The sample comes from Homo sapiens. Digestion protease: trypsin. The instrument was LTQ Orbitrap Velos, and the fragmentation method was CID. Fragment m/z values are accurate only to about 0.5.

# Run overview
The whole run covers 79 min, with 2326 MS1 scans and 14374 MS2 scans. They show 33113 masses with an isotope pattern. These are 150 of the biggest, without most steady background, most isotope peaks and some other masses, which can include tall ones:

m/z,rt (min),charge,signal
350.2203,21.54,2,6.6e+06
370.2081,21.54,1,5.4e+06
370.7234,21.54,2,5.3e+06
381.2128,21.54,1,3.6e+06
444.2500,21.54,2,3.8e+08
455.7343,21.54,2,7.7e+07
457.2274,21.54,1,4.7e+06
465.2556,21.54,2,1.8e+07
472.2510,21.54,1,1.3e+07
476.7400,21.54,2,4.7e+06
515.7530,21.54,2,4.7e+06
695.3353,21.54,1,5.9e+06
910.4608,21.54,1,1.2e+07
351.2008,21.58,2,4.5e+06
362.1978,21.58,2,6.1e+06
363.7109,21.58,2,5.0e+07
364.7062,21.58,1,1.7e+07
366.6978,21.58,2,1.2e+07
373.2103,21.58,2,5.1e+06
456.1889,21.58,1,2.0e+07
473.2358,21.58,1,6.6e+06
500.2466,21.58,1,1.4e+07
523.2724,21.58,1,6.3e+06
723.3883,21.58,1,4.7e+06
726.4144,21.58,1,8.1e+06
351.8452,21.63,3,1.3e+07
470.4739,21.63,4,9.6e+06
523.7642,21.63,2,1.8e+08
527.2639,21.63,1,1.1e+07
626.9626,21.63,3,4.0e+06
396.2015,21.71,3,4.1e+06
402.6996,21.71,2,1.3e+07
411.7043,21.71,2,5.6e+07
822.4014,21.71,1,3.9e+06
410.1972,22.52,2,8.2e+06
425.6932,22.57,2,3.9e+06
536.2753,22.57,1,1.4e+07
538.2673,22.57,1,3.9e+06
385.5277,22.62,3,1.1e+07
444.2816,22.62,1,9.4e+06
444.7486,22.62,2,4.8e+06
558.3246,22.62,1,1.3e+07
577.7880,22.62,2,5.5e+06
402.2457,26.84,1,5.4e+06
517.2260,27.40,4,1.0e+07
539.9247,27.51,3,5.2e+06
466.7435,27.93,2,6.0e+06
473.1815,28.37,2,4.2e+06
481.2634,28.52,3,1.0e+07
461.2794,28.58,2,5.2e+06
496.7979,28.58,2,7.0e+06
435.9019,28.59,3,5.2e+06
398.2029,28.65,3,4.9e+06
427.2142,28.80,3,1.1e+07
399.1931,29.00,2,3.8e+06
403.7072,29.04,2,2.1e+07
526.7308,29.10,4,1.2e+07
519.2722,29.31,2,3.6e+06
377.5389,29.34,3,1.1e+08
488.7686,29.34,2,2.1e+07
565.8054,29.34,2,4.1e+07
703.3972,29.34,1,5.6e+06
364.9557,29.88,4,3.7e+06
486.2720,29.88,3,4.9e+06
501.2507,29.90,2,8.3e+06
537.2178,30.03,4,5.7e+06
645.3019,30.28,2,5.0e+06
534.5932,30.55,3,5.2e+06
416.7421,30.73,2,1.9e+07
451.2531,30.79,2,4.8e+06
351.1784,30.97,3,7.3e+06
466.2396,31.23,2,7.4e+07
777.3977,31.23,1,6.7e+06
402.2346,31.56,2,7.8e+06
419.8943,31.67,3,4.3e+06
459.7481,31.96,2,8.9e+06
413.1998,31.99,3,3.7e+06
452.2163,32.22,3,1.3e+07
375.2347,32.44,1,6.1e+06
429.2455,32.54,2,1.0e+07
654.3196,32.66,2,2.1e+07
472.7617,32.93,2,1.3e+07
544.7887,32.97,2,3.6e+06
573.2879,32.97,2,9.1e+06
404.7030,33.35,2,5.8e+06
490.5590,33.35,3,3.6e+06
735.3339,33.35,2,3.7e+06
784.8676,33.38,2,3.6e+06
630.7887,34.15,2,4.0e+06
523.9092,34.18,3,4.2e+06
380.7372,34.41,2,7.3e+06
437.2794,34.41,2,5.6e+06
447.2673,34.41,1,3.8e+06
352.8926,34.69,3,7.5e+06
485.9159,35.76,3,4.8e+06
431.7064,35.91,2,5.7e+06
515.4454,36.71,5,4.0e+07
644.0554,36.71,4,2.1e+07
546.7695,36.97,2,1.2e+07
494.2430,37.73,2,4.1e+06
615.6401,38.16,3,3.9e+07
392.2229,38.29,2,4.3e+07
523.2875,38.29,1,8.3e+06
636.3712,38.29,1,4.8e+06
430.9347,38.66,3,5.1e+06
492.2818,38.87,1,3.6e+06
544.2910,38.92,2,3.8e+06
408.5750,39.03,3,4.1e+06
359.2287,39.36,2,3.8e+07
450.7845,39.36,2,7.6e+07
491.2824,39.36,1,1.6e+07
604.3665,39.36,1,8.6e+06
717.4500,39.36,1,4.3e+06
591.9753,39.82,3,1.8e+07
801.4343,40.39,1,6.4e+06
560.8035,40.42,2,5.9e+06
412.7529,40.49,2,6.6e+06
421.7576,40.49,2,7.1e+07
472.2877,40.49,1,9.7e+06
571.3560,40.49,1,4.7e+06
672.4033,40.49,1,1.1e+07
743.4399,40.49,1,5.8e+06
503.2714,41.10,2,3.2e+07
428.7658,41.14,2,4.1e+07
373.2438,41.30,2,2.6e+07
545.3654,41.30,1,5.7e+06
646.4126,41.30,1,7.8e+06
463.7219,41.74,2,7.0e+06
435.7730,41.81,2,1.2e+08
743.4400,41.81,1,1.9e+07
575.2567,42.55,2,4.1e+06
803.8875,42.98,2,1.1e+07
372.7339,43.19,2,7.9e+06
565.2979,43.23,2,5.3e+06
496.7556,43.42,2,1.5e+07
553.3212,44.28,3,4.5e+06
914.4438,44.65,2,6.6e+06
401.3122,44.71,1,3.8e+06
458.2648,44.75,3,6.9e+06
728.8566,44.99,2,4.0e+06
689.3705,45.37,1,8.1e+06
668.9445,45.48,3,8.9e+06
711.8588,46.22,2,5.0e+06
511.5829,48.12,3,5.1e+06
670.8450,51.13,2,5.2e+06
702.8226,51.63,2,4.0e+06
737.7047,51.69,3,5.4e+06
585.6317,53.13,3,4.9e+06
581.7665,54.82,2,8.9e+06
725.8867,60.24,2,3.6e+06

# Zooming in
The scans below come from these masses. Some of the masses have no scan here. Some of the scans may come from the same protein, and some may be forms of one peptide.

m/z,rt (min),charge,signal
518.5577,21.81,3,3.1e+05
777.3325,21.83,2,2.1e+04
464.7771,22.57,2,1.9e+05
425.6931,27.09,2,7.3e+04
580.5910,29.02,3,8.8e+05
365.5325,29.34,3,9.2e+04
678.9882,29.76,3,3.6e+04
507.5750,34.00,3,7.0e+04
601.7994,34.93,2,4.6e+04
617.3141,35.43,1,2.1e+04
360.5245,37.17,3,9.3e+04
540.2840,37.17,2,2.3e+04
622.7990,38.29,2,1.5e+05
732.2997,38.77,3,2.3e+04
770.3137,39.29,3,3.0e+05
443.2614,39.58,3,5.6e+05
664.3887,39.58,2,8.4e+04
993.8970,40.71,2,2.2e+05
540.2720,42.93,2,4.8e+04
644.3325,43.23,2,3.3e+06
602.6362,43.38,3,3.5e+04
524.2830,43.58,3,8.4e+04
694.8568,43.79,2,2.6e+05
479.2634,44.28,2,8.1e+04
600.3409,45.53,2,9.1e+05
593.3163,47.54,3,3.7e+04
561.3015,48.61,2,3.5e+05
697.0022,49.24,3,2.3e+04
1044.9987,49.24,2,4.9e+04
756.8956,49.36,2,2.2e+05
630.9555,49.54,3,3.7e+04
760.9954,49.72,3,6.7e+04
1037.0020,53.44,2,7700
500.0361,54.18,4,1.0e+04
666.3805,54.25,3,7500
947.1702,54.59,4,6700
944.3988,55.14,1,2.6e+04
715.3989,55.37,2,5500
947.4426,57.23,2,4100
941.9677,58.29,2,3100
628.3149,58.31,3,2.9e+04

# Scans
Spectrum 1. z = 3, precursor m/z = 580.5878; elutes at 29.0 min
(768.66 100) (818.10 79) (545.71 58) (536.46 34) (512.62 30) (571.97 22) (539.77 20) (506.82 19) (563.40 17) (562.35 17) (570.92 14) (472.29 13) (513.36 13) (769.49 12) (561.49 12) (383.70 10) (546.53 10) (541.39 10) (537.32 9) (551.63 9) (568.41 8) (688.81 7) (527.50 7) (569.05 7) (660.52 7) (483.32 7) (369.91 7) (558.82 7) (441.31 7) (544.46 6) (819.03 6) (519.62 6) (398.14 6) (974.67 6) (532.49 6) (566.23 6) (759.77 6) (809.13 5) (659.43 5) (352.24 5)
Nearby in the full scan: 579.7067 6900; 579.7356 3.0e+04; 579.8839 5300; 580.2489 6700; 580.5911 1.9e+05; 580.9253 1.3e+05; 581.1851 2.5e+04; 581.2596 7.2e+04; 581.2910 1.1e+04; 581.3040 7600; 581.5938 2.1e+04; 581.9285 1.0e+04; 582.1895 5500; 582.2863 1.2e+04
Peak labels: 659.43: y6+ | 383.70: b7++ | 441.31: b8++ | 541.39: b10++ | 660.52: b12++ | 768.66: b14++ | 512.62: b14+++ | 818.10: b15++ | 545.71: b15+++ | 571.97: y11-H2O++ | 562.35: b5-H2O+
Best match: RGHNDGEDSLTHTDVS
Confidence: 0.80
Also possible: other 0.20
From: Myeloid leukemia factor 1 (MLF1, P58340), if the peptide is right

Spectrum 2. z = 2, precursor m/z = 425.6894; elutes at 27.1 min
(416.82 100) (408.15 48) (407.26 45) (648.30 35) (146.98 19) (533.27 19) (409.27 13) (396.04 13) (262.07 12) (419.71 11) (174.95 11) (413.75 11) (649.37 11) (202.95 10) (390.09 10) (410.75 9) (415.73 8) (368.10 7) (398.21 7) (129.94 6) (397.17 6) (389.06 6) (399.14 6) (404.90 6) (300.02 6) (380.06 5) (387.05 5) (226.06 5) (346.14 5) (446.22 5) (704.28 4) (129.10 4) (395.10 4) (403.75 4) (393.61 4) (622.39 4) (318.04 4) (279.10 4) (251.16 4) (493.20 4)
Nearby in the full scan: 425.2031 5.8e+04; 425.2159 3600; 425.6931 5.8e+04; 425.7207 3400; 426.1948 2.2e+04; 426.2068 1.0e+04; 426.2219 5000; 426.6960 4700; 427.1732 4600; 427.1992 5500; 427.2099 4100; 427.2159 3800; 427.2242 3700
Peak labels: 146.98: y1+ | 389.06: y3+ | 446.22: y4+ | 533.27: y5+ | 648.30: y6+ | 368.10: y7++ | 202.95: b2+ | 318.04: b3+ | 404.90: b4+ | 704.28: b7+ | 129.10: y1-H2O+ | 129.94: y1-NH3+ | 300.02: b3-H2O+ | 387.05: b4-H2O+ | 174.95: a2+ | 416.82: parent-H2O++ | 649.37: y6+ 13C
Best match: DSDSGLEK
Confidence: 0.99
From: Myeloid leukemia factor 1 (MLF1, P58340)

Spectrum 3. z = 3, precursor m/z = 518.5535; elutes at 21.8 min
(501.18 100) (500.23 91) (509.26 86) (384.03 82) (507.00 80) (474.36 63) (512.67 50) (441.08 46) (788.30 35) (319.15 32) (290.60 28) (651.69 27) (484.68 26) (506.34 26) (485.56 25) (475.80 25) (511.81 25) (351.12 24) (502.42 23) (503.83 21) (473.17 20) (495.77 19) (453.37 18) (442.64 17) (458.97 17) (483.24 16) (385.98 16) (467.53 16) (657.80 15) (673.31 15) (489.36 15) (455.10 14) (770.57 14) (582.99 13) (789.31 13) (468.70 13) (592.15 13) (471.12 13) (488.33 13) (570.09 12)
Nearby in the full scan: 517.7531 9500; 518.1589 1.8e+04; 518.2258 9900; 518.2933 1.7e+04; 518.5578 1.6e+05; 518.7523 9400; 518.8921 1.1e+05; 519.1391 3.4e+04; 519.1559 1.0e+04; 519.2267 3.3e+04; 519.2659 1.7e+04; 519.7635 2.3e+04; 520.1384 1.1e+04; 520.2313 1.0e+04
Peak labels: 473.17: y4+ | 673.31: y6+ | 788.30: y7+ | 351.12: b3+ | 290.60: b5++ | 319.15: b6++ | 384.03: b7++ | 441.08: b8++ | 484.68: b9++ | 474.36: b13+++ | 512.67: parent-H2O+++ | 789.31: y7+ 13C
Best match: RGHNDGEDSLTHTD
Confidence: 0.99
From: Myeloid leukemia factor 1 (MLF1, P58340)

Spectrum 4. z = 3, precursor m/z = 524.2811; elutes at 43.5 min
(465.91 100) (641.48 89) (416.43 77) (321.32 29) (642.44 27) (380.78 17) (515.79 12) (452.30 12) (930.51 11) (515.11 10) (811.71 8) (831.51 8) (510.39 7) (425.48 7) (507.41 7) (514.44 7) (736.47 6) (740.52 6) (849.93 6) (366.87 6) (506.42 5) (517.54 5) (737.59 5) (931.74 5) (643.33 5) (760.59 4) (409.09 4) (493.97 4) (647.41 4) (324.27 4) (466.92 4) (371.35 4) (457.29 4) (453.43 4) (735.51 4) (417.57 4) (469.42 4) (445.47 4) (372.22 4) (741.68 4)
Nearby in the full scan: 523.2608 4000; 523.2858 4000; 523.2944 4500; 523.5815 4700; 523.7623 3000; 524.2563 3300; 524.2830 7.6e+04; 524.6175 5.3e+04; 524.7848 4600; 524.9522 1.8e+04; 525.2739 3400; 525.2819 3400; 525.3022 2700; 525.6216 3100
Peak labels: 445.47: y4+ | 641.48: y6+ | 321.32: y6++ | 740.52: y7+ | 811.71: y8+ | 324.27: b5++ | 380.78: b6++ | 831.51: b7+ | 416.43: b7++ | 930.51: b8+ | 465.91: b8++ | 514.44: b9++ | 642.44: y6+ 13C | 741.68: y7+ 13C
Best match: HDHQEIAVPVANLK
Confidence: 0.90
From: Nucleoplasmin-3 (NPM3, O75607)

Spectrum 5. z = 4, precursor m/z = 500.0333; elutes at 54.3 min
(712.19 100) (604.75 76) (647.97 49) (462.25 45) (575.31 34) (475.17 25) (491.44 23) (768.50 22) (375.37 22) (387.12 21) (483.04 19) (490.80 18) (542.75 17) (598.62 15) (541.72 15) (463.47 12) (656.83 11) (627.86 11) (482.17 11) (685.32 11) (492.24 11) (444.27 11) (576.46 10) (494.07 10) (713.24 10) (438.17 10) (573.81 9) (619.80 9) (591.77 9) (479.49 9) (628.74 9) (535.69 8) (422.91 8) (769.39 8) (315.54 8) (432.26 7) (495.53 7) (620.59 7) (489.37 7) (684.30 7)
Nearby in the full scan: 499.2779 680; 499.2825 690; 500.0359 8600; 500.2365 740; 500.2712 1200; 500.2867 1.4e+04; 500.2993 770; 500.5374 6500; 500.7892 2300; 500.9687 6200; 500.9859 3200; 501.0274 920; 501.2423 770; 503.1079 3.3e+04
Peak labels: 375.37: y3+ | 462.25: y4+ | 575.31: y5+ | 627.86: y11++ | 684.30: y12++ | 604.75: y16+++ | 315.54: b6++ | 422.91: b8++ | 647.97: b12++ | 432.26: b12+++ | 712.19: b13++ | 768.50: b14++ | 444.27: y4-H2O+ | 495.53: parent-H2O++++ | 576.46: y5+ 13C
Best match: SVKPAM[Oxidation]ITSHLIQLSLSR
Confidence: 0.99
From: Ribonuclease P protein subunit p38 (RPP38, P78345)

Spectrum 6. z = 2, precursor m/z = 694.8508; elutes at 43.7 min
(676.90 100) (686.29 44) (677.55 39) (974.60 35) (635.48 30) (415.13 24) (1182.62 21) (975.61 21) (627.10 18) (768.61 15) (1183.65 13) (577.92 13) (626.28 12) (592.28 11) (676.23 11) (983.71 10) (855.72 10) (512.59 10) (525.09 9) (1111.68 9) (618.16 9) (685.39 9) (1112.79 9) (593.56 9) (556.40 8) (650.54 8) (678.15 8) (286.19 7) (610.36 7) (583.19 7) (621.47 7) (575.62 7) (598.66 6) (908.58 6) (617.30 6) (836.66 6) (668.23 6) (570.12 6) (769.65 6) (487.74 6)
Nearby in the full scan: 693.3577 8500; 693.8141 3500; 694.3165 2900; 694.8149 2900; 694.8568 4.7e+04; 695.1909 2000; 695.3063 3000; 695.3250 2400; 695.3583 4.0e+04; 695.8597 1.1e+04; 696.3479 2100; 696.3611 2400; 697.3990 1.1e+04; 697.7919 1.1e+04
Peak labels: 974.60: y9+ | 487.74: y9++ | 286.19: b3+ | 415.13: b4+ | 836.66: b8+ | 983.71: b9+ | 1111.68: b10+ | 556.40: b10++ | 1182.62: b11+ | 635.48: b12++ or y6-NH3+ | 686.29: parent-H2O++ | 975.61: y9+ 13C | 1183.65: b11+ 13C
Best match: IGDEPPKVFQAST
Confidence: 0.99
From: Myeloid leukemia factor 1 (MLF1, P58340)

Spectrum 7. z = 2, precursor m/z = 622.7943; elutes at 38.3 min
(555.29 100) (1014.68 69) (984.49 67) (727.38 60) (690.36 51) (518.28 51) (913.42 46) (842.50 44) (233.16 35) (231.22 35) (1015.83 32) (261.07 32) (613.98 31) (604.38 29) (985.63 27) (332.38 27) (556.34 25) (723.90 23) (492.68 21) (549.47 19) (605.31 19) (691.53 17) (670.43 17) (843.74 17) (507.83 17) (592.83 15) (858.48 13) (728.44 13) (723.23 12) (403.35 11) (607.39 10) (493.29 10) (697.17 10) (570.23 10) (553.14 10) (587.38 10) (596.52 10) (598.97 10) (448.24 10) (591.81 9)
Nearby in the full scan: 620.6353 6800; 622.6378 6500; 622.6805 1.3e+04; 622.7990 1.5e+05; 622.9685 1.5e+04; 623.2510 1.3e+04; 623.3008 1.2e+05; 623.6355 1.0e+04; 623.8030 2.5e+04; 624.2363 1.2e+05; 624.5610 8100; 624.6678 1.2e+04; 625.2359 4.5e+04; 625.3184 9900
Peak labels: 231.22: y2+ | 555.29: y5+ | 670.43: y6+ | 727.38: y7+ | 842.50: y8+ | 913.42: y9+ | 984.49: y10+ | 492.68: y10++ | 549.47: y11++ | 261.07: b2+ | 332.38: b3+ | 403.35: b4+ | 518.28: b5+ | 690.36: b7+ | 858.48: b9+ | 1014.68: b10+ | 507.83: b10++ | 233.16: a2+ | 613.98: parent-H2O++ | 556.34: y5+ 13C | 691.53: b7+ 13C | 728.44: y7+ 13C | 985.63: y10+ 13C | 1015.83: b10+ 13C
Best match: FLAADGDPARPD
Confidence: 0.99
From: Activator of basal transcription 1 (ABT1, Q9ULW3)

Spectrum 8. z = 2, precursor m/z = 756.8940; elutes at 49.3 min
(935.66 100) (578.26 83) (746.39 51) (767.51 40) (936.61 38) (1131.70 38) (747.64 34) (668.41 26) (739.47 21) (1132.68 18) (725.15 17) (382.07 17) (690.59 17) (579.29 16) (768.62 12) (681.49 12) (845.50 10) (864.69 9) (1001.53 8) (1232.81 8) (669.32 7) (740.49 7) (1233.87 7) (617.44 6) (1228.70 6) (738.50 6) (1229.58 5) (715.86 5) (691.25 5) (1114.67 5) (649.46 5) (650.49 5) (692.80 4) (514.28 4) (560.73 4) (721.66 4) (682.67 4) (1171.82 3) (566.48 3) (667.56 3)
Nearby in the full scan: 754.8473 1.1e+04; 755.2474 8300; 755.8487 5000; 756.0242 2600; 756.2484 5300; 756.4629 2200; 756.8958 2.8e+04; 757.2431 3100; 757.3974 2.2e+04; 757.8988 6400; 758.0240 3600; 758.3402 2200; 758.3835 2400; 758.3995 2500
Peak labels: 382.07: y3+ | 578.26: y5+ | 649.46: y6+ | 746.39: y7+ | 845.50: y8+ | 1001.53: y9+ | 1228.70: y12+ | 721.66: y15++ | 668.41: b8+ | 767.51: b9+ | 864.69: b10+ | 935.66: b11+ | 1131.70: b13+ | 566.48: b13++ | 1232.81: b14+ | 690.59: b15++ | 681.49: b15-H2O++ | 739.47: a9+ | 747.64: parent-H2O++ | 579.29: y5+ 13C | 669.32: b8+ 13C | 768.62: b9+ 13C | 936.61: b11+ 13C | 1132.68: b13+ 13C | 1229.58: y12+ 13C | 1233.87: b14+ 13C
Best match: AGGVGGLRVPAPVTM[Oxidation]D
Confidence: 0.99
From: Nucleoplasmin-3 (NPM3, O75607)

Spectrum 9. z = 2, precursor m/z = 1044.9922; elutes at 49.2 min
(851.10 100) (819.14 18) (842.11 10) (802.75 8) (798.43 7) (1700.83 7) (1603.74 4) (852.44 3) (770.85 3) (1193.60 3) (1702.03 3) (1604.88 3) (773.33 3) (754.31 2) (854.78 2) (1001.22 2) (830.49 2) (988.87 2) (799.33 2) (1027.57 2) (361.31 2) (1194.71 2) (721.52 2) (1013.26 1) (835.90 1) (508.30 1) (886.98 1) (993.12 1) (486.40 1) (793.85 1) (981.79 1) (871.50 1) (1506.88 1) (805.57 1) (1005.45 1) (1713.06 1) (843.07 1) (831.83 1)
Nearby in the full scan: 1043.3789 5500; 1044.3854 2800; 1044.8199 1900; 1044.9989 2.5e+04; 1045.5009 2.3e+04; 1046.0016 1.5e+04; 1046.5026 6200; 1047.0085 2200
Peak labels: 773.33: y7+ | 830.49: y8+ | 1193.60: y11+ | 1603.74: y15+ | 802.75: y15++ | 1700.83: y16+ | 851.10: y16++ | 842.11: y16-H2O++ | 1194.71: y11+ 13C | 1604.88: y15+ 13C
Best match: IFGAPPPSESM[Oxidation]EGPSLVRDS
Confidence: 0.90
From: Activator of basal transcription 1 (ABT1, Q9ULW3)

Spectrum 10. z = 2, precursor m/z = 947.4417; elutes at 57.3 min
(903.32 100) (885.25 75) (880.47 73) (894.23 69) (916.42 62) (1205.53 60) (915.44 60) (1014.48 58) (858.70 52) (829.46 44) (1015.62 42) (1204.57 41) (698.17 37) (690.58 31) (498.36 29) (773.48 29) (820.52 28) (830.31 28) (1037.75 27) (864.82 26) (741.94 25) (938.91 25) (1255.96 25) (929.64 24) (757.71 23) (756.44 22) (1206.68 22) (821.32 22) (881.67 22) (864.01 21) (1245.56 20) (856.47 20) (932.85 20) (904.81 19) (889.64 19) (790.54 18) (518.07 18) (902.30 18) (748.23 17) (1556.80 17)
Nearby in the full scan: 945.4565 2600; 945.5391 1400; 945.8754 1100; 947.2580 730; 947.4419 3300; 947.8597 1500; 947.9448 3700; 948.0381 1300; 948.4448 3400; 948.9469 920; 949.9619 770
Compared with scan 7, the neutral mass is about 649.29 Da heavier. The peaks in common include that scan's b7+, b9+ and b10+. Shifted by that mass: scan 7's y2+ to 880.47 (y8+ here), y5+ to 1204.57 (y11+ here).
Peak labels: 880.47: y8+ | 1204.57: y11+ | 690.58: b7+ | 858.70: b9+ | 1014.48: b10+ | 1556.80: b15+ | 829.46: b16++ | 903.32: b17++ | 881.67: y8+ 13C | 1015.62: b10+ 13C
Best match: FLAADGDPARPDGSWTFA
Confidence: 0.85
Also possible: other 0.15
From: Activator of basal transcription 1 (ABT1, Q9ULW3)

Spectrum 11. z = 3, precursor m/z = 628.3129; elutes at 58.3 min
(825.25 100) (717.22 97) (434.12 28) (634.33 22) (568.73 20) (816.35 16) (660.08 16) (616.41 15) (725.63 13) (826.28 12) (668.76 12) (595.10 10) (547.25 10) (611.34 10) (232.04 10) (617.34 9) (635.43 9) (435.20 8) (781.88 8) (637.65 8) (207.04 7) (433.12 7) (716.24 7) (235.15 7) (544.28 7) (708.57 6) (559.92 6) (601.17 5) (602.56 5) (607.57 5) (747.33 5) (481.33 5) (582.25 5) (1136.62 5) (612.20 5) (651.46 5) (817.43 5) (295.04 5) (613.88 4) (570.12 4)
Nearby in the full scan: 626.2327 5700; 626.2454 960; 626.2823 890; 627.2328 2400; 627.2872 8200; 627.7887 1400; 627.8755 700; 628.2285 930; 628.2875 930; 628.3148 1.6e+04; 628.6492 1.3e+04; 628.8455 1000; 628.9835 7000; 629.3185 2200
Peak labels: 232.04: y2+ | 434.12: y4+ | 547.25: y5+ | 634.33: y6+ | 747.33: y7+ | 595.10: y11++ | 717.22: y13++ | 781.88: y14++ | 825.25: y15++ | 235.15: b2+ | 1136.62: b10+ | 568.73: b10++ | 725.63: b13++ | 433.12: b4-H2O+ | 559.92: b10-H2O++ | 207.04: a2+ | 616.41: b11-H2O++ or y6-H2O+ | 660.08: b12-H2O++ or y12-NH3++ | 668.76: b12++ or y12++ | 816.35: y15-NH3++ or y15-H2O++ | 435.20: y4+ 13C | 635.43: y6+ 13C
Best match: SFSEPFGRDLLSISDGR
Confidence: 0.99
From: Myeloid leukemia factor 1 (MLF1, P58340)

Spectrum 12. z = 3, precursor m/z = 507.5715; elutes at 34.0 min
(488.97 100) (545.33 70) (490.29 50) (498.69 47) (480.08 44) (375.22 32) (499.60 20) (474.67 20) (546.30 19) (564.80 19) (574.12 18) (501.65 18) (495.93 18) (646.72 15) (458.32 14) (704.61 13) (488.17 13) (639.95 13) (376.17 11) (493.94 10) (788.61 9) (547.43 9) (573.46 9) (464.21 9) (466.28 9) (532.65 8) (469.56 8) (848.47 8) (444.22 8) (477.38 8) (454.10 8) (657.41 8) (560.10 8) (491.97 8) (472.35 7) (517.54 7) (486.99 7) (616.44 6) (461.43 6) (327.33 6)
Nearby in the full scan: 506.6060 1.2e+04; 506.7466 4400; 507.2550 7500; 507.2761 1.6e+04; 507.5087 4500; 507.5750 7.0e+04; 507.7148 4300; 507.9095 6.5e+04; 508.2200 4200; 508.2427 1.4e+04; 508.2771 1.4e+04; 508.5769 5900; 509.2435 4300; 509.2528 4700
Peak labels: 375.22: y3+ | 488.17: y4+ | 545.33: y5+ | 616.44: y6+ | 646.72: y12++ | 848.47: b8+ | 488.97: b10++ | 517.54: b11++ | 574.12: b12++ | 444.22: b9-H2O++ | 501.65: parent-H2O+++ | 376.17: y3+ 13C | 546.30: y5+ 13C
Best match: GGDFRAEDGAGLEAR
Confidence: 0.99
From: Coiled-coil domain-containing protein 71L (CCDC71L, Q8N9Z2)

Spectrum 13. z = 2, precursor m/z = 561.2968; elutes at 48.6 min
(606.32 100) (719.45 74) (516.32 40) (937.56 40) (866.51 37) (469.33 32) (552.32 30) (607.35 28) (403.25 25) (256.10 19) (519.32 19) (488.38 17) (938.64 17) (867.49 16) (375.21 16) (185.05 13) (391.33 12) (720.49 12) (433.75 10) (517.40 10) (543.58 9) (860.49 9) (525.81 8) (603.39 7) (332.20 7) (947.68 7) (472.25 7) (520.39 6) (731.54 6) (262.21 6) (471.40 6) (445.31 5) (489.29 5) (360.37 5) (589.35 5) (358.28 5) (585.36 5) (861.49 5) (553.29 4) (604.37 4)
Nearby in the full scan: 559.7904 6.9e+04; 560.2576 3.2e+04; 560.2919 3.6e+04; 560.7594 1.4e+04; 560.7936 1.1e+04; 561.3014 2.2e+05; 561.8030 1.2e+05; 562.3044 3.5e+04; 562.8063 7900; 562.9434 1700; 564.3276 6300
Peak labels: 262.21: y2+ | 391.33: y3+ | 519.32: y4+ | 606.32: y5+ | 719.45: y6+ | 360.37: y6++ | 866.51: y7+ | 433.75: y7++ | 937.56: y8+ | 469.33: y8++ | 525.81: y9++ | 185.05: b2+ | 256.10: b3+ | 403.25: b4+ | 516.32: b5+ | 603.39: b6+ | 731.54: b7+ | 860.49: b8+ | 947.68: b9+ | 589.35: y5-NH3+ | 585.36: b6-H2O+ | 375.21: a4+ | 488.38: a5+ | 552.32: parent-H2O++ | 517.40: b5+ 13C | 520.39: y4+ 13C | 607.35: y5+ 13C | 720.49: y6+ 13C | 861.49: b8+ 13C | 867.49: y7+ 13C | 938.64: y8+ 13C
Best match: ALAFLSQESR
Confidence: 0.99
From: Nucleoplasmin-3 (NPM3, O75607)

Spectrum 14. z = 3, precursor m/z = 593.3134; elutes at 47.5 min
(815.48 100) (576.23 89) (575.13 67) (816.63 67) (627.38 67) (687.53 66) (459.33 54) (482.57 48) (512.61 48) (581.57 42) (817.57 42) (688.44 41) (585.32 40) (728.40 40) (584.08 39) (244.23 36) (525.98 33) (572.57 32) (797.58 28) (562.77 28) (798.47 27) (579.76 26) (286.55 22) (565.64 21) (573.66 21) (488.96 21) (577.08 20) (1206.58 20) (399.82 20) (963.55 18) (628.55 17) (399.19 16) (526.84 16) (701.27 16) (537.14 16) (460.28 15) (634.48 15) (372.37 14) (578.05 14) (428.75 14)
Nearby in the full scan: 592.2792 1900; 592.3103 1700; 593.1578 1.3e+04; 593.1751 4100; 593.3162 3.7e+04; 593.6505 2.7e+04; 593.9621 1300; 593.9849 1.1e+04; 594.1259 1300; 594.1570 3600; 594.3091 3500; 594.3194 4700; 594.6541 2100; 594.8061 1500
Peak labels: 244.23: y2+ | 372.37: y3+ | 459.33: y4+ | 572.57: y5+ | 687.53: y6+ | 963.55: y8+ | 482.57: y8++ | 525.98: y9++ | 576.23: y10++ | 399.19: b3+ | 627.38: b5+ | 728.40: b6+ | 815.48: b7+ | 1206.58: b10+ | 797.58: b7-H2O+ | 512.61: b13+++ or b4+ | 460.28: y4+ 13C | 628.55: b5+ 13C
Best match: RELLDTSFEDLSKPK
Confidence: 0.99
From: Ribonuclease P protein subunit p38 (RPP38, P78345)

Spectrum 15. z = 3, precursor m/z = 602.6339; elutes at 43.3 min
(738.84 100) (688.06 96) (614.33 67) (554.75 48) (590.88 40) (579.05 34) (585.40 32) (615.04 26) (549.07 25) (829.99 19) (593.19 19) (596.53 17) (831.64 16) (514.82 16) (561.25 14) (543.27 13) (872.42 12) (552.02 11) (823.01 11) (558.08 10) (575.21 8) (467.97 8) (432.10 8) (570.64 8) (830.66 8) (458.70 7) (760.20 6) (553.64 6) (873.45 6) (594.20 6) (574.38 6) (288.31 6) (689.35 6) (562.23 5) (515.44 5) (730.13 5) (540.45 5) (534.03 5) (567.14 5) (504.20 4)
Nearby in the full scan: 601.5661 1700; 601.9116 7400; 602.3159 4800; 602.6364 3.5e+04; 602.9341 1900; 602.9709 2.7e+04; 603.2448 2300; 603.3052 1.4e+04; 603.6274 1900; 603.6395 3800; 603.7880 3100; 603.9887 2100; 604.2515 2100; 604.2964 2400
Peak labels: 288.31: y2+ | 872.42: y7+ | 514.82: y8++ | 614.33: y10++ | 688.06: y11++ | 738.84: y12++ | 831.64: y13++ | 554.75: y13+++ | 432.10: b4+ | 467.97: b8++ | 561.25: b5-H2O+ | 579.05: y9++ or b5+ | 596.53: parent-H2O+++ | 562.23: b5-H2O+ 13C | 873.45: y7+ 13C
Best match: GSWTFAQRPTEQELR
Confidence: 0.99
From: Activator of basal transcription 1 (ABT1, Q9ULW3)

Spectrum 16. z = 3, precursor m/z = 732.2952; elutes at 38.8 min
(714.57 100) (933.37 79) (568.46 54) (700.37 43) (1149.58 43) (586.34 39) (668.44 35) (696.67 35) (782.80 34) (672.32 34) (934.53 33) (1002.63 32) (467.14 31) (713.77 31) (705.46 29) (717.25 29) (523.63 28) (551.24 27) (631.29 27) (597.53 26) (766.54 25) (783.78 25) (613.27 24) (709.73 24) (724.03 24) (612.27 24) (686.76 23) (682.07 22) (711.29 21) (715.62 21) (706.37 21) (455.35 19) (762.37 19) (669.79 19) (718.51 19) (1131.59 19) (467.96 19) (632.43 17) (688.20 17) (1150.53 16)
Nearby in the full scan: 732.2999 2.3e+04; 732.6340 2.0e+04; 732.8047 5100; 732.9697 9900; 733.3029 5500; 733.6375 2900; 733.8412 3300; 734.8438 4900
Peak labels: 672.32: y6+ | 933.37: y8+ | 523.63: y9++ | 597.53: y10++ | 782.80: y13++ | 631.29: b6+ | 1149.58: b10+ | 762.37: b13++ | 613.27: b6-H2O+ | 934.53: y8+ 13C | 1150.53: b10+ 13C
Best match: TGDEEVNQEFINM[Oxidation]NESDAH
Confidence: 0.90
From: Myeloid leukemia factor 1 (MLF1, P58340)

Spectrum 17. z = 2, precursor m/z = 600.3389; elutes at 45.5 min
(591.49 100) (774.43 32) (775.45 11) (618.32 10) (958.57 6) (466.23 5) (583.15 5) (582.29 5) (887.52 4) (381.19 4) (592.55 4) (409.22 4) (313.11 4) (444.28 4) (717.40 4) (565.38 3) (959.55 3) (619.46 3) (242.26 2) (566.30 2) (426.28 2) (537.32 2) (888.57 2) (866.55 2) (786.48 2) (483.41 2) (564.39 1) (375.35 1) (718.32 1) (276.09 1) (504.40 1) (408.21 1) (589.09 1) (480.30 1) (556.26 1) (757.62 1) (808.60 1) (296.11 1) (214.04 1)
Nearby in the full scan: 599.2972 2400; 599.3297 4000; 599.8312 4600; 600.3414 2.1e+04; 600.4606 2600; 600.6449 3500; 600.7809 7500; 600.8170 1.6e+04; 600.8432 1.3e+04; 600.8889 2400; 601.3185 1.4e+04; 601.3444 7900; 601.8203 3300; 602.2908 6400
Peak labels: 618.32: y5+ | 717.40: y6+ | 774.43: y7+ | 887.52: y8+ | 444.28: y8++ | 958.57: y9+ | 242.26: b2+ | 313.11: b3+ | 426.28: b4+ | 582.29: b6+ | 409.22: b4-NH3+ | 466.23: b5-NH3+ | 564.39: b6-H2O+ | 565.38: b6-NH3+ | 591.49: parent-H2O++ | 619.46: y5+ 13C | 718.32: y6+ 13C | 775.45: y7+ 13C | 888.57: y8+ 13C | 959.55: y9+ 13C
Best match: QLAIGVNEVTR
Confidence: 0.99
From: Ribonuclease P protein subunit p38 (RPP38, P78345)

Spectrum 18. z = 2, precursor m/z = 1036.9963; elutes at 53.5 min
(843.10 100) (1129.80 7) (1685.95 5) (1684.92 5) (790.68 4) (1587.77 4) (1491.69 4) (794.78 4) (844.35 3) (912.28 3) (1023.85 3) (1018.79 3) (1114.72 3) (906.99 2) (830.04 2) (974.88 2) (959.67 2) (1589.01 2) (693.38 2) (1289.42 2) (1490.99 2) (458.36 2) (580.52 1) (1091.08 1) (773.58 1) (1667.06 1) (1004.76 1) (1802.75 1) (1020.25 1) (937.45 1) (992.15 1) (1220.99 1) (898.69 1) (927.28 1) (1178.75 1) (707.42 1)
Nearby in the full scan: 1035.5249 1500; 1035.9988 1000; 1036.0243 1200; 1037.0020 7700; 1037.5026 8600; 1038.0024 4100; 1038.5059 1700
Against scan 9, this peptide measures about 15.99 Da lighter. Shared peaks include that scan's y7+. Moved by the same mass, divided by the ion's charge: scan 9's y15+ to 1587.77, y15++ to 794.78, y16+ to 1684.92, y16++ to 843.10.
Peak labels: 773.58: y7+ | 959.67: y9+ | 1587.77: y15+ | 794.78: y15++ | 1684.92: y16+ | 843.10: y16++ | 906.99: y18++ | 1114.72: b11+ | 1685.95: y16+ 13C
Best match: IFGAPPPSESMEGPSLVRDS
Confidence: 0.90
From: Activator of basal transcription 1 (ABT1, Q9ULW3)

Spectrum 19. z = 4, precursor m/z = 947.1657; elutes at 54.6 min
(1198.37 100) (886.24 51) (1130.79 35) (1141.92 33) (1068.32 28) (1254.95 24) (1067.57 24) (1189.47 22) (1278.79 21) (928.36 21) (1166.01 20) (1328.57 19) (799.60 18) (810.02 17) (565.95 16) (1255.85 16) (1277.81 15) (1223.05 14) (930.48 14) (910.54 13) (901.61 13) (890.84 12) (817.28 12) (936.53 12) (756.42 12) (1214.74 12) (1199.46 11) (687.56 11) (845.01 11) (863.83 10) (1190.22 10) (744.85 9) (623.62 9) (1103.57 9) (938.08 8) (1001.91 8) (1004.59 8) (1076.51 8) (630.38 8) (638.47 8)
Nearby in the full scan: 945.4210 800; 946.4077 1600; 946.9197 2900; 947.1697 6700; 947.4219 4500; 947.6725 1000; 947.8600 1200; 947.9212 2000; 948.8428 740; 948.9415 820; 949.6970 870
Peak labels: 890.84: y7+ | 1068.32: y18++ | 1141.92: y19++ | 1198.37: y20++ | 886.24: y22+++ | 1130.79: b10+ | 565.95: b10++ | 1277.81: b11+ | 630.38: b11-H2O++
Best match: KTGDEEVNQEFINM[Oxidation]NESDAHAFDEEWQ[Deamidated]SEVLK
Confidence: 0.25
Also possible: KTGDEEVNQEFIN[Deamidated]M[Oxidation]NESDAHAFDEEWQSEVLK 0.20; KTGDEEVNQEFINM[Oxidation]NESDAHAFDEEWQSEVLK with an M+1 precursor 0.20; KTGDEEVNQEFINM[Oxidation]N[Deamidated]ESDAHAFDEEWQSEVLK 0.15; other 0.20
From: Myeloid leukemia factor 1 (MLF1, P58340), if the peptide is right

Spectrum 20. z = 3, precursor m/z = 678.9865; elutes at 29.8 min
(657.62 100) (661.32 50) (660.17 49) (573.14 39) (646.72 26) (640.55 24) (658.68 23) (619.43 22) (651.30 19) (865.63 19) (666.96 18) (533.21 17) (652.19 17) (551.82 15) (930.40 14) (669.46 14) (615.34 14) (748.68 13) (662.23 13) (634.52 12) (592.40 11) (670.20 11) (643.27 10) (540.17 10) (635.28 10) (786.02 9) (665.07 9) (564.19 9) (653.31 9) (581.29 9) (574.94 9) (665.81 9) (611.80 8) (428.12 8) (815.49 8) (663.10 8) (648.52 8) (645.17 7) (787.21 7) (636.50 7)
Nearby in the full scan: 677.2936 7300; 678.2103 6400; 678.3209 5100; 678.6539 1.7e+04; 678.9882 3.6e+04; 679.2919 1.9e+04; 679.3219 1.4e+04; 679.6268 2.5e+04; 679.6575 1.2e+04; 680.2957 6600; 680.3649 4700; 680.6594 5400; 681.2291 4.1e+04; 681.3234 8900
Peak labels: 540.17: y4+ | 665.81: y11++ | 573.14: y15+++ | 640.55: y17+++ | 930.40: b17++ | 815.49: y14++ or b8-NH3+
Best match: DSDSGLEKM[Oxidation]AIGHHIHDR with an M+1 precursor
Confidence: 0.55
Also possible: other 0.45
From: Myeloid leukemia factor 1 (MLF1, P58340), if the peptide is right

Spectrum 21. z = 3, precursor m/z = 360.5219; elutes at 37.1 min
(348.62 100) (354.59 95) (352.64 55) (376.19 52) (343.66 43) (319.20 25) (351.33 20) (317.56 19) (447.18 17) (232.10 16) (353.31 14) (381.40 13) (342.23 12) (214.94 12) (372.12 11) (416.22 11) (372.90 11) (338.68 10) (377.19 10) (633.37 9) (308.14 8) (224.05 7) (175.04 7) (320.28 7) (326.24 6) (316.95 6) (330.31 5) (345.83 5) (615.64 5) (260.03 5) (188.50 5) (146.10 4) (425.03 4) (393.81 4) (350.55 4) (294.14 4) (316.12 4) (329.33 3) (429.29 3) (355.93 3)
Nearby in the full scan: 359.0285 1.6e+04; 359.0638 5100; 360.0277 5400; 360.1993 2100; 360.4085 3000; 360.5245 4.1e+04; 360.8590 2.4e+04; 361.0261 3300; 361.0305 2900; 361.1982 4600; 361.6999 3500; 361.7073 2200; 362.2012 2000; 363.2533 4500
Peak labels: 175.04: y1+ | 232.10: y2+ | 319.20: y3+ | 376.19: y4+ | 447.18: y5+ | 224.05: y5++ | 330.31: y7++ | 308.14: b3+ | 633.37: b6+ | 317.56: b6++ | 352.64: b7++ | 381.40: b8++ | 343.66: b7-H2O++ | 372.12: b8-H2O++ | 354.59: parent-H2O+++ | 377.19: y4+ 13C
Best match: GLHLPDAGSGR
Confidence: 0.99
From: Insulin gene enhancer protein ISL-2 (ISL2, Q96A47)

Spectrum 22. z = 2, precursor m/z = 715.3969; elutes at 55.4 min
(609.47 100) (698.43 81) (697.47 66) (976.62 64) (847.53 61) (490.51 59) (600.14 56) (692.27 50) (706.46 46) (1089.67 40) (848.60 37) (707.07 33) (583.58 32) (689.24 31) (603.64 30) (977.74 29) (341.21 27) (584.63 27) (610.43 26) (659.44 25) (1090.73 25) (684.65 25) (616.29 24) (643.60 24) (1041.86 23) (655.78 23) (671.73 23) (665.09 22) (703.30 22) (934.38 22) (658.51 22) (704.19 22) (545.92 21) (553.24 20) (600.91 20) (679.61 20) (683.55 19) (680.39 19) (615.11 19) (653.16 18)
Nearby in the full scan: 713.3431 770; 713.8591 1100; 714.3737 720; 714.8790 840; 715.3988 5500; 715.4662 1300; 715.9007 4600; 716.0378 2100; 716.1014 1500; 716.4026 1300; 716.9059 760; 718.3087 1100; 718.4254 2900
Peak labels: 490.51: y4+ | 603.64: y5+ | 847.53: y7+ | 976.62: y8+ | 1089.67: y9+ | 609.47: y10++ | 341.21: b3+ | 583.58: b5+ | 698.43: b6+ | 1041.86: b9+ | 706.46: parent-H2O++ | 848.60: y7+ 13C | 977.74: y8+ 13C | 1090.73: y9+ 13C
Best match: LVQLEDEITTLR
Confidence: 0.99
From: Tumor protein D53 (TPD52L1, Q16890)

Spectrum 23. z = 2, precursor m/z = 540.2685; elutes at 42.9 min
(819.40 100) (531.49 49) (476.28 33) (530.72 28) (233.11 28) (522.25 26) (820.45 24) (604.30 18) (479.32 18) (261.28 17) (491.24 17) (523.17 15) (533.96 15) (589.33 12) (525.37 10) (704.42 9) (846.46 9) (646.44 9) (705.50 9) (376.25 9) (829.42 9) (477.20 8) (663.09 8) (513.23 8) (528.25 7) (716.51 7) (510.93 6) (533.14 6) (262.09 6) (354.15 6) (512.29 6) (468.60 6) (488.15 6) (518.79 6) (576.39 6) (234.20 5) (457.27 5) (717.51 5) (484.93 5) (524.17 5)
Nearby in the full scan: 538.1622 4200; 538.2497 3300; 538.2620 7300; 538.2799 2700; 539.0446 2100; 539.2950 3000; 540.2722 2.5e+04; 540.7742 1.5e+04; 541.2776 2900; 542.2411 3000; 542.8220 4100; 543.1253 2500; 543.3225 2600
Peak labels: 476.28: y4+ | 819.40: y7+ | 261.28: b2+ | 604.30: b5+ | 233.11: a2+ | 576.39: a5+ | 531.49: parent-H2O++ | 477.20: y4+ 13C | 820.45: y7+ 13C
Best match: M[Oxidation]LNQTTLDK
Confidence: 0.95
From: Fer-1-like protein 6 (FER1L6, Q2WGJ9)

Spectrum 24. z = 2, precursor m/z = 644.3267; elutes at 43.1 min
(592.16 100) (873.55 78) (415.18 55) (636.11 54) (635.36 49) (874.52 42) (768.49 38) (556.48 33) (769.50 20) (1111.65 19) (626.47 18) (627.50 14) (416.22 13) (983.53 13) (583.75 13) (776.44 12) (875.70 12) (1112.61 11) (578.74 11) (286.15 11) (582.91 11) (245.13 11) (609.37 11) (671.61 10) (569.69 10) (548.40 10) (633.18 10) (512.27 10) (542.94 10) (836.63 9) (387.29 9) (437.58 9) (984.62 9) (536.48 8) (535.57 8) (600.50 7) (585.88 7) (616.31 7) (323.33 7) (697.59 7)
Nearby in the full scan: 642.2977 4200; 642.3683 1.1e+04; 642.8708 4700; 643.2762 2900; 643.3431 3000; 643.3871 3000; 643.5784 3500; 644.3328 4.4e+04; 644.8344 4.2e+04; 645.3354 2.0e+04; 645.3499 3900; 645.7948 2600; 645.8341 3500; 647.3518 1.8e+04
Against scan 6, the neutral mass is about 101.05 Da lighter. Recurring here: that scan's b3+, b4+, b9+, b10+ and b10++. Moved by the same mass, divided by the ion's charge: scan 6's y9+ to 873.55 (y8+ here), y9++ to 437.58 (y8++ here).
Peak labels: 776.44: y7+ | 873.55: y8+ | 437.58: y8++ | 286.15: b3+ | 415.18: b4+ | 512.27: b5+ | 609.37: b6+ | 983.53: b9+ | 1111.65: b10+ | 556.48: b10++ | 592.16: b11++ | 387.29: a4+ | 635.36: parent-H2O++ | 416.22: b4+ 13C | 874.52: y8+ 13C | 984.62: b9+ 13C | 1112.61: b10+ 13C
Best match: IGDEPPKVFQAS
Confidence: 0.99
From: Myeloid leukemia factor 1 (MLF1, P58340)

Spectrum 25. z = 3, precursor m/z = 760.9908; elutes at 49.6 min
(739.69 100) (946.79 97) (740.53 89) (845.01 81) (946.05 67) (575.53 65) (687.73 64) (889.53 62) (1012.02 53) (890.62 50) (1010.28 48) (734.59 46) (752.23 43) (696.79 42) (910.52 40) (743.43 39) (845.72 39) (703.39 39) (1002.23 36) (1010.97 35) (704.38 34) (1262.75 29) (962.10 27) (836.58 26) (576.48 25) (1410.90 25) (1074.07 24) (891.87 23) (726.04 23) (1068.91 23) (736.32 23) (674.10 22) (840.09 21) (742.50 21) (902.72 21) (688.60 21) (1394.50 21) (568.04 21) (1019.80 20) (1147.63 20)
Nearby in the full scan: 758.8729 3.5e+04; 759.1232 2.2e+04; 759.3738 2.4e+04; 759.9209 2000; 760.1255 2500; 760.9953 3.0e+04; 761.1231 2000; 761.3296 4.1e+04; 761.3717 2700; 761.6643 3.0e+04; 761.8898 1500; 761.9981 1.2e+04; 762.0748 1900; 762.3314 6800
Peak labels: 575.53: y5+ | 703.39: y6+ | 889.53: y7+ | 1147.63: y9+ | 1262.75: y10+ | 845.01: y14++ | 902.72: y15++ | 946.05: y16++ | 674.10: y17+++ | 568.04: b10++ | 696.79: b12++ | 962.10: b16++ | 576.48: y5+ 13C
Best match: M[Oxidation]NESDAHAFDEEWQSEVLK
Confidence: 0.99
From: Myeloid leukemia factor 1 (MLF1, P58340)

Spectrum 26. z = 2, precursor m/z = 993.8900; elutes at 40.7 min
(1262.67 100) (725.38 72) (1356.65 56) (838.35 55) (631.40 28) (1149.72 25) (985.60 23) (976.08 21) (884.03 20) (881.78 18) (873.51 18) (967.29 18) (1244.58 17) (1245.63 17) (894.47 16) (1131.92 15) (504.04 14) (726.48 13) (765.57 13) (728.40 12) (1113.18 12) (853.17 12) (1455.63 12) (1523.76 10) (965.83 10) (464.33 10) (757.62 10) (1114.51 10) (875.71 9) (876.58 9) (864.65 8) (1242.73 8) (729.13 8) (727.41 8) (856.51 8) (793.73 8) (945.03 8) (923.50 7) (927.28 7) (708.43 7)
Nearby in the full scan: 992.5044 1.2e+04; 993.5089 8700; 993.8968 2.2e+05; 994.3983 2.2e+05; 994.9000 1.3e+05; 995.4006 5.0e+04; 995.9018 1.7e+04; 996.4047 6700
Against scan 16, this peptide measures about 208.10 Da lighter. Shared peaks include scan 16's b6+ and b10+. Moved by the same mass: that scan's y6+ to 464.33 (y4+ here), y8+ to 725.38 (y6+ here).
Peak labels: 464.33: y4+ | 725.38: y6+ | 838.35: y7+ | 1114.51: y9+ | 1242.73: y10+ | 1356.65: y11+ | 1455.63: y12+ | 631.40: b6+ | 873.51: b8+ | 1149.72: b10+ | 1262.67: b11+ | 1523.76: b13+ | 708.43: y6-NH3+ | 728.40: b7-NH3+ | 856.51: b8-NH3+ | 1244.58: b11-H2O+ | 726.48: y6+ 13C
Best match: TGDEEVNQEFINM[Oxidation]NESD
Confidence: 0.99
From: Myeloid leukemia factor 1 (MLF1, P58340)

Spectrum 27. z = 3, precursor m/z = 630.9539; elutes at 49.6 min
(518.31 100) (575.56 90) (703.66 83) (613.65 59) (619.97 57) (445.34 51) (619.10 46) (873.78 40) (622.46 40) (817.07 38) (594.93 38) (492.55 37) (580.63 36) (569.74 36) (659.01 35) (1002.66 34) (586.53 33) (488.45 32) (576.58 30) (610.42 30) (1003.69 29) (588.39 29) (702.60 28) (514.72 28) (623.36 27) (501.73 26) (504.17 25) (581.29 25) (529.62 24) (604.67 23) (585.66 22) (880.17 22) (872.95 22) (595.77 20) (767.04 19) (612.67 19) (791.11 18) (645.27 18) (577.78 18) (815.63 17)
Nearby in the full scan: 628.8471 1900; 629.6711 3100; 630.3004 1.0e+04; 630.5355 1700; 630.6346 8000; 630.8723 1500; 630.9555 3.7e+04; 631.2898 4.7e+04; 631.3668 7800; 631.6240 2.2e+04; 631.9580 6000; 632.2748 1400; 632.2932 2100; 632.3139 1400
Relative to scan 25, the neutral mass is about 390.11 Da lighter. Recurring here: that scan's y5+ and y6+. Shifted by that mass, divided by the ion's charge: that scan's b16++ to 767.04 (b13++ here).
Peak labels: 488.45: y4+ | 575.56: y5+ | 703.66: y6+ | 1002.66: b9+ | 594.93: b10++ | 659.01: b11++ | 702.60: b12++ | 767.04: b13++ | 872.95: b15++ | 576.58: y5+ 13C
Best match: SDAHAFDEEWQSEVLK
Confidence: 0.75
Also possible: other 0.25
From: Myeloid leukemia factor 1 (MLF1, P58340), if the peptide is right

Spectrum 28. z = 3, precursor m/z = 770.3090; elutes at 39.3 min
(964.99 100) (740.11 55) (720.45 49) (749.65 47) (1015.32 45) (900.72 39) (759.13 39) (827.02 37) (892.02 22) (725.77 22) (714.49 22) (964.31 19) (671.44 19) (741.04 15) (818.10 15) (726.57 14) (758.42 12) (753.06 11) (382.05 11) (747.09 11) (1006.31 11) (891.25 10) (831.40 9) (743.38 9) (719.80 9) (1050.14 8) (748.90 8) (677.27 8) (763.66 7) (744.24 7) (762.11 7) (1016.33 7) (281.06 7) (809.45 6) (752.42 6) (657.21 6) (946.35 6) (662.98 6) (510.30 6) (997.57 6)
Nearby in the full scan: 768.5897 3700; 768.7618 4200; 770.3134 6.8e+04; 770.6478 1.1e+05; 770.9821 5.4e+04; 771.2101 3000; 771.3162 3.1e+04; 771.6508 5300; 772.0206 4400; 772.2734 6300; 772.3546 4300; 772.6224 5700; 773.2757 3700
Peak labels: 382.05: y3+ | 510.30: y4+ | 657.21: y5+ | 831.40: y7+ | 749.65: y13++ | 740.11: b14++ | 827.02: b16++ | 900.72: b17++ | 964.31: b18++ | 1015.32: b19++ | 818.10: b16-H2O++ | 1006.31: b19-H2O++ or b19-NH3++
Best match: GHNDGEDSLTHTDVSSFQTM[Oxidation]D
Confidence: 0.90
From: Myeloid leukemia factor 1 (MLF1, P58340)

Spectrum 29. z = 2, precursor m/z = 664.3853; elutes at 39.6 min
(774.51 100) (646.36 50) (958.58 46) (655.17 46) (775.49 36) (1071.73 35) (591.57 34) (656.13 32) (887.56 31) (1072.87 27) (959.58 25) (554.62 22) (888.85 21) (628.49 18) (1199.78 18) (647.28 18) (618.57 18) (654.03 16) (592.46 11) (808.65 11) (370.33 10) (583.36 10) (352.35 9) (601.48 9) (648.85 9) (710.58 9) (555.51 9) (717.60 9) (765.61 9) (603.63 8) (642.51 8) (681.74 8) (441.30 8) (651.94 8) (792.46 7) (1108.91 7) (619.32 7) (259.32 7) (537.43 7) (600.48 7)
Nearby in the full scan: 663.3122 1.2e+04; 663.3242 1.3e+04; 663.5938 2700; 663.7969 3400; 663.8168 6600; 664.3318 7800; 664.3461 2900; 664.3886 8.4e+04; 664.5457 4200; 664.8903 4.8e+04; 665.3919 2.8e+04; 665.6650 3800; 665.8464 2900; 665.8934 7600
Relative to scan 17, this peptide measures about 128.09 Da heavier. Shared peaks include scan 17's y5+, y6+, y7+, y8+ and y9+. Shifted by that mass: scan 17's b2+ to 370.33 (b3+ here), b3+ to 441.30 (b4+ here), b4+ to 554.62 (b5+ here), b6+ to 710.58 (b7+ here).
Peak labels: 618.57: y5+ | 717.60: y6+ | 774.51: y7+ | 887.56: y8+ | 958.58: y9+ | 1071.73: y10+ | 1199.78: y11+ | 370.33: b3+ | 441.30: b4+ | 554.62: b5+ | 710.58: b7+ | 259.32: y2-NH3+ | 601.48: y5-NH3+ | 591.57: y11-H2O++ | 352.35: b3-H2O+ | 537.43: b5-NH3+ | 655.17: parent-H2O++ | 555.51: b5+ 13C | 775.49: y7+ 13C | 959.58: y9+ 13C | 1072.87: y10+ 13C
Best match: KQLAIGVNEVTR
Confidence: 0.99
From: Ribonuclease P protein subunit p38 (RPP38, P78345)

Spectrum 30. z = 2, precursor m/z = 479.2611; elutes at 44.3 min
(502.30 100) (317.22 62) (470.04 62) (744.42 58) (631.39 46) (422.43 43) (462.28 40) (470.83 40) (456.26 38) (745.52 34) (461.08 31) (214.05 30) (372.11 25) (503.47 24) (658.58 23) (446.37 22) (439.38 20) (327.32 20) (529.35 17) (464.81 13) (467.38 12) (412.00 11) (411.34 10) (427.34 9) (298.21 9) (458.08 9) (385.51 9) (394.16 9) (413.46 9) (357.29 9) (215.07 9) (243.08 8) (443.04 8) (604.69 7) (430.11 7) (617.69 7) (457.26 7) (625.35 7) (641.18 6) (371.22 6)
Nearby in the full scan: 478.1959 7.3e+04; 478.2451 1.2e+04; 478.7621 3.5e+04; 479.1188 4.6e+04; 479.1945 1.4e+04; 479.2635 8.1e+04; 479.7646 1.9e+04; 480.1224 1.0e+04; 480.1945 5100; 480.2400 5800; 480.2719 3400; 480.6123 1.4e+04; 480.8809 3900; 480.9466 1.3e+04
Peak labels: 502.30: y4+ | 631.39: y5+ | 744.42: y6+ | 214.05: b2+ | 327.32: b3+ | 456.26: b4+ | 470.04: parent-H2O++ | 457.26: b4+ 13C | 503.47: y4+ 13C | 745.52: y6+ 13C
Best match: VNLEPMVR
Confidence: 0.98
From: Coiled-coil domain-containing protein 71L (CCDC71L, Q8N9Z2)

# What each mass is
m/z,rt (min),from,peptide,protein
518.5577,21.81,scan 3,RGHNDGEDSLTHTD,MLF1
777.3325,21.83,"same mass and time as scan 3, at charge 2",RGHNDGEDSLTHTD,MLF1
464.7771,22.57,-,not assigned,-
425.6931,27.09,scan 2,DSDSGLEK,MLF1
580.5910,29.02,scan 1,RGHNDGEDSLTHTDVS (uncertain),"MLF1, if the peptide is right"
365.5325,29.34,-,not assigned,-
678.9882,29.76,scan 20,DSDSGLEKM[Oxidation]AIGHHIHDR with an M+1 precursor (uncertain),"MLF1, if the peptide is right"
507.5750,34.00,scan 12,GGDFRAEDGAGLEAR,CCDC71L
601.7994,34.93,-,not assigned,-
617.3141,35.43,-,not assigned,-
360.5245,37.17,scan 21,GLHLPDAGSGR,ISL2
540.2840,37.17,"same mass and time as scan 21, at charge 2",GLHLPDAGSGR,ISL2
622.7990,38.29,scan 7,FLAADGDPARPD,ABT1
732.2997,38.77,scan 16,TGDEEVNQEFINM[Oxidation]NESDAH,MLF1
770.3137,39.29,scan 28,GHNDGEDSLTHTDVSSFQTM[Oxidation]D,MLF1
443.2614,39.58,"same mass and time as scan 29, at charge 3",KQLAIGVNEVTR,RPP38
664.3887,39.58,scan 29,KQLAIGVNEVTR,RPP38
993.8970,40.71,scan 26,TGDEEVNQEFINM[Oxidation]NESD,MLF1
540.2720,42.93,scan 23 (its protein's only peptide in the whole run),M[Oxidation]LNQTTLDK,FER1L6 (rests on one peptide)
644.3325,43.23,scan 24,IGDEPPKVFQAS,MLF1
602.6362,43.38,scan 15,GSWTFAQRPTEQELR,ABT1
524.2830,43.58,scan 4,HDHQEIAVPVANLK,NPM3
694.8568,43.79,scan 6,IGDEPPKVFQAST,MLF1
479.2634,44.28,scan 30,VNLEPMVR,CCDC71L
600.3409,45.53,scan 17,QLAIGVNEVTR,RPP38
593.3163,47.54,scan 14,RELLDTSFEDLSKPK,RPP38
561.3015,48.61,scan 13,ALAFLSQESR,NPM3
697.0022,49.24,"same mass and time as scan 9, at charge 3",IFGAPPPSESM[Oxidation]EGPSLVRDS,ABT1
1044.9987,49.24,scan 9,IFGAPPPSESM[Oxidation]EGPSLVRDS,ABT1
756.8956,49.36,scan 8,AGGVGGLRVPAPVTM[Oxidation]D,NPM3
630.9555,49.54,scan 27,SDAHAFDEEWQSEVLK (uncertain),"MLF1, if the peptide is right"
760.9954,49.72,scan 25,M[Oxidation]NESDAHAFDEEWQSEVLK,MLF1
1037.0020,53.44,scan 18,IFGAPPPSESMEGPSLVRDS,ABT1
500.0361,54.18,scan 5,SVKPAM[Oxidation]ITSHLIQLSLSR,RPP38
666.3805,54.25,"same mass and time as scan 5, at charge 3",SVKPAM[Oxidation]ITSHLIQLSLSR,RPP38
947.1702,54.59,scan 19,KTGDEEVNQEFINM[Oxidation]NESDAHAFDEEWQ[Deamidated]SEVLK (only a guess),"MLF1, if the peptide is right"
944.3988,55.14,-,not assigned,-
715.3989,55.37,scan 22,LVQLEDEITTLR,TPD52L1
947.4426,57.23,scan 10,FLAADGDPARPDGSWTFA,ABT1
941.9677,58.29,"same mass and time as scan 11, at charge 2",SFSEPFGRDLLSISDGR,MLF1
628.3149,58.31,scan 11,SFSEPFGRDLLSISDGR,MLF1

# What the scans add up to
- Scans 2, 3, 6, 11, 16, 24, 25, 26 and 28: 9 peptides of Myeloid leukemia factor 1 (MLF1, P58340). These scans cover residues 32-48, 55-76, 116-128, 146-153 and 175-205 of its 268 residues. Scans 1, 19, 20 and 27 may belong here too.
- Scans 4, 8 and 13: 3 peptides of Nucleoplasmin-3 (NPM3, O75607). These scans cover residues 8-17, 20-35 and 89-102 of its 178 residues.
- Scans 5, 14, 17 and 29: 4 peptides of Ribonuclease P protein subunit p38 (RPP38, P78345). These scans cover residues 111-122, 137-154 and 229-243 of its 283 residues.
- Scans 7, 9, 10, 15 and 18: 4 peptides of Activator of basal transcription 1 (ABT1, Q9ULW3). These scans cover residues 195-221 and 253-272 of its 272 residues.
- Scans 12 and 30: 2 peptides of Coiled-coil domain-containing protein 71L (CCDC71L, Q8N9Z2). These scans cover residues 22-36 and 219-226 of its 235 residues.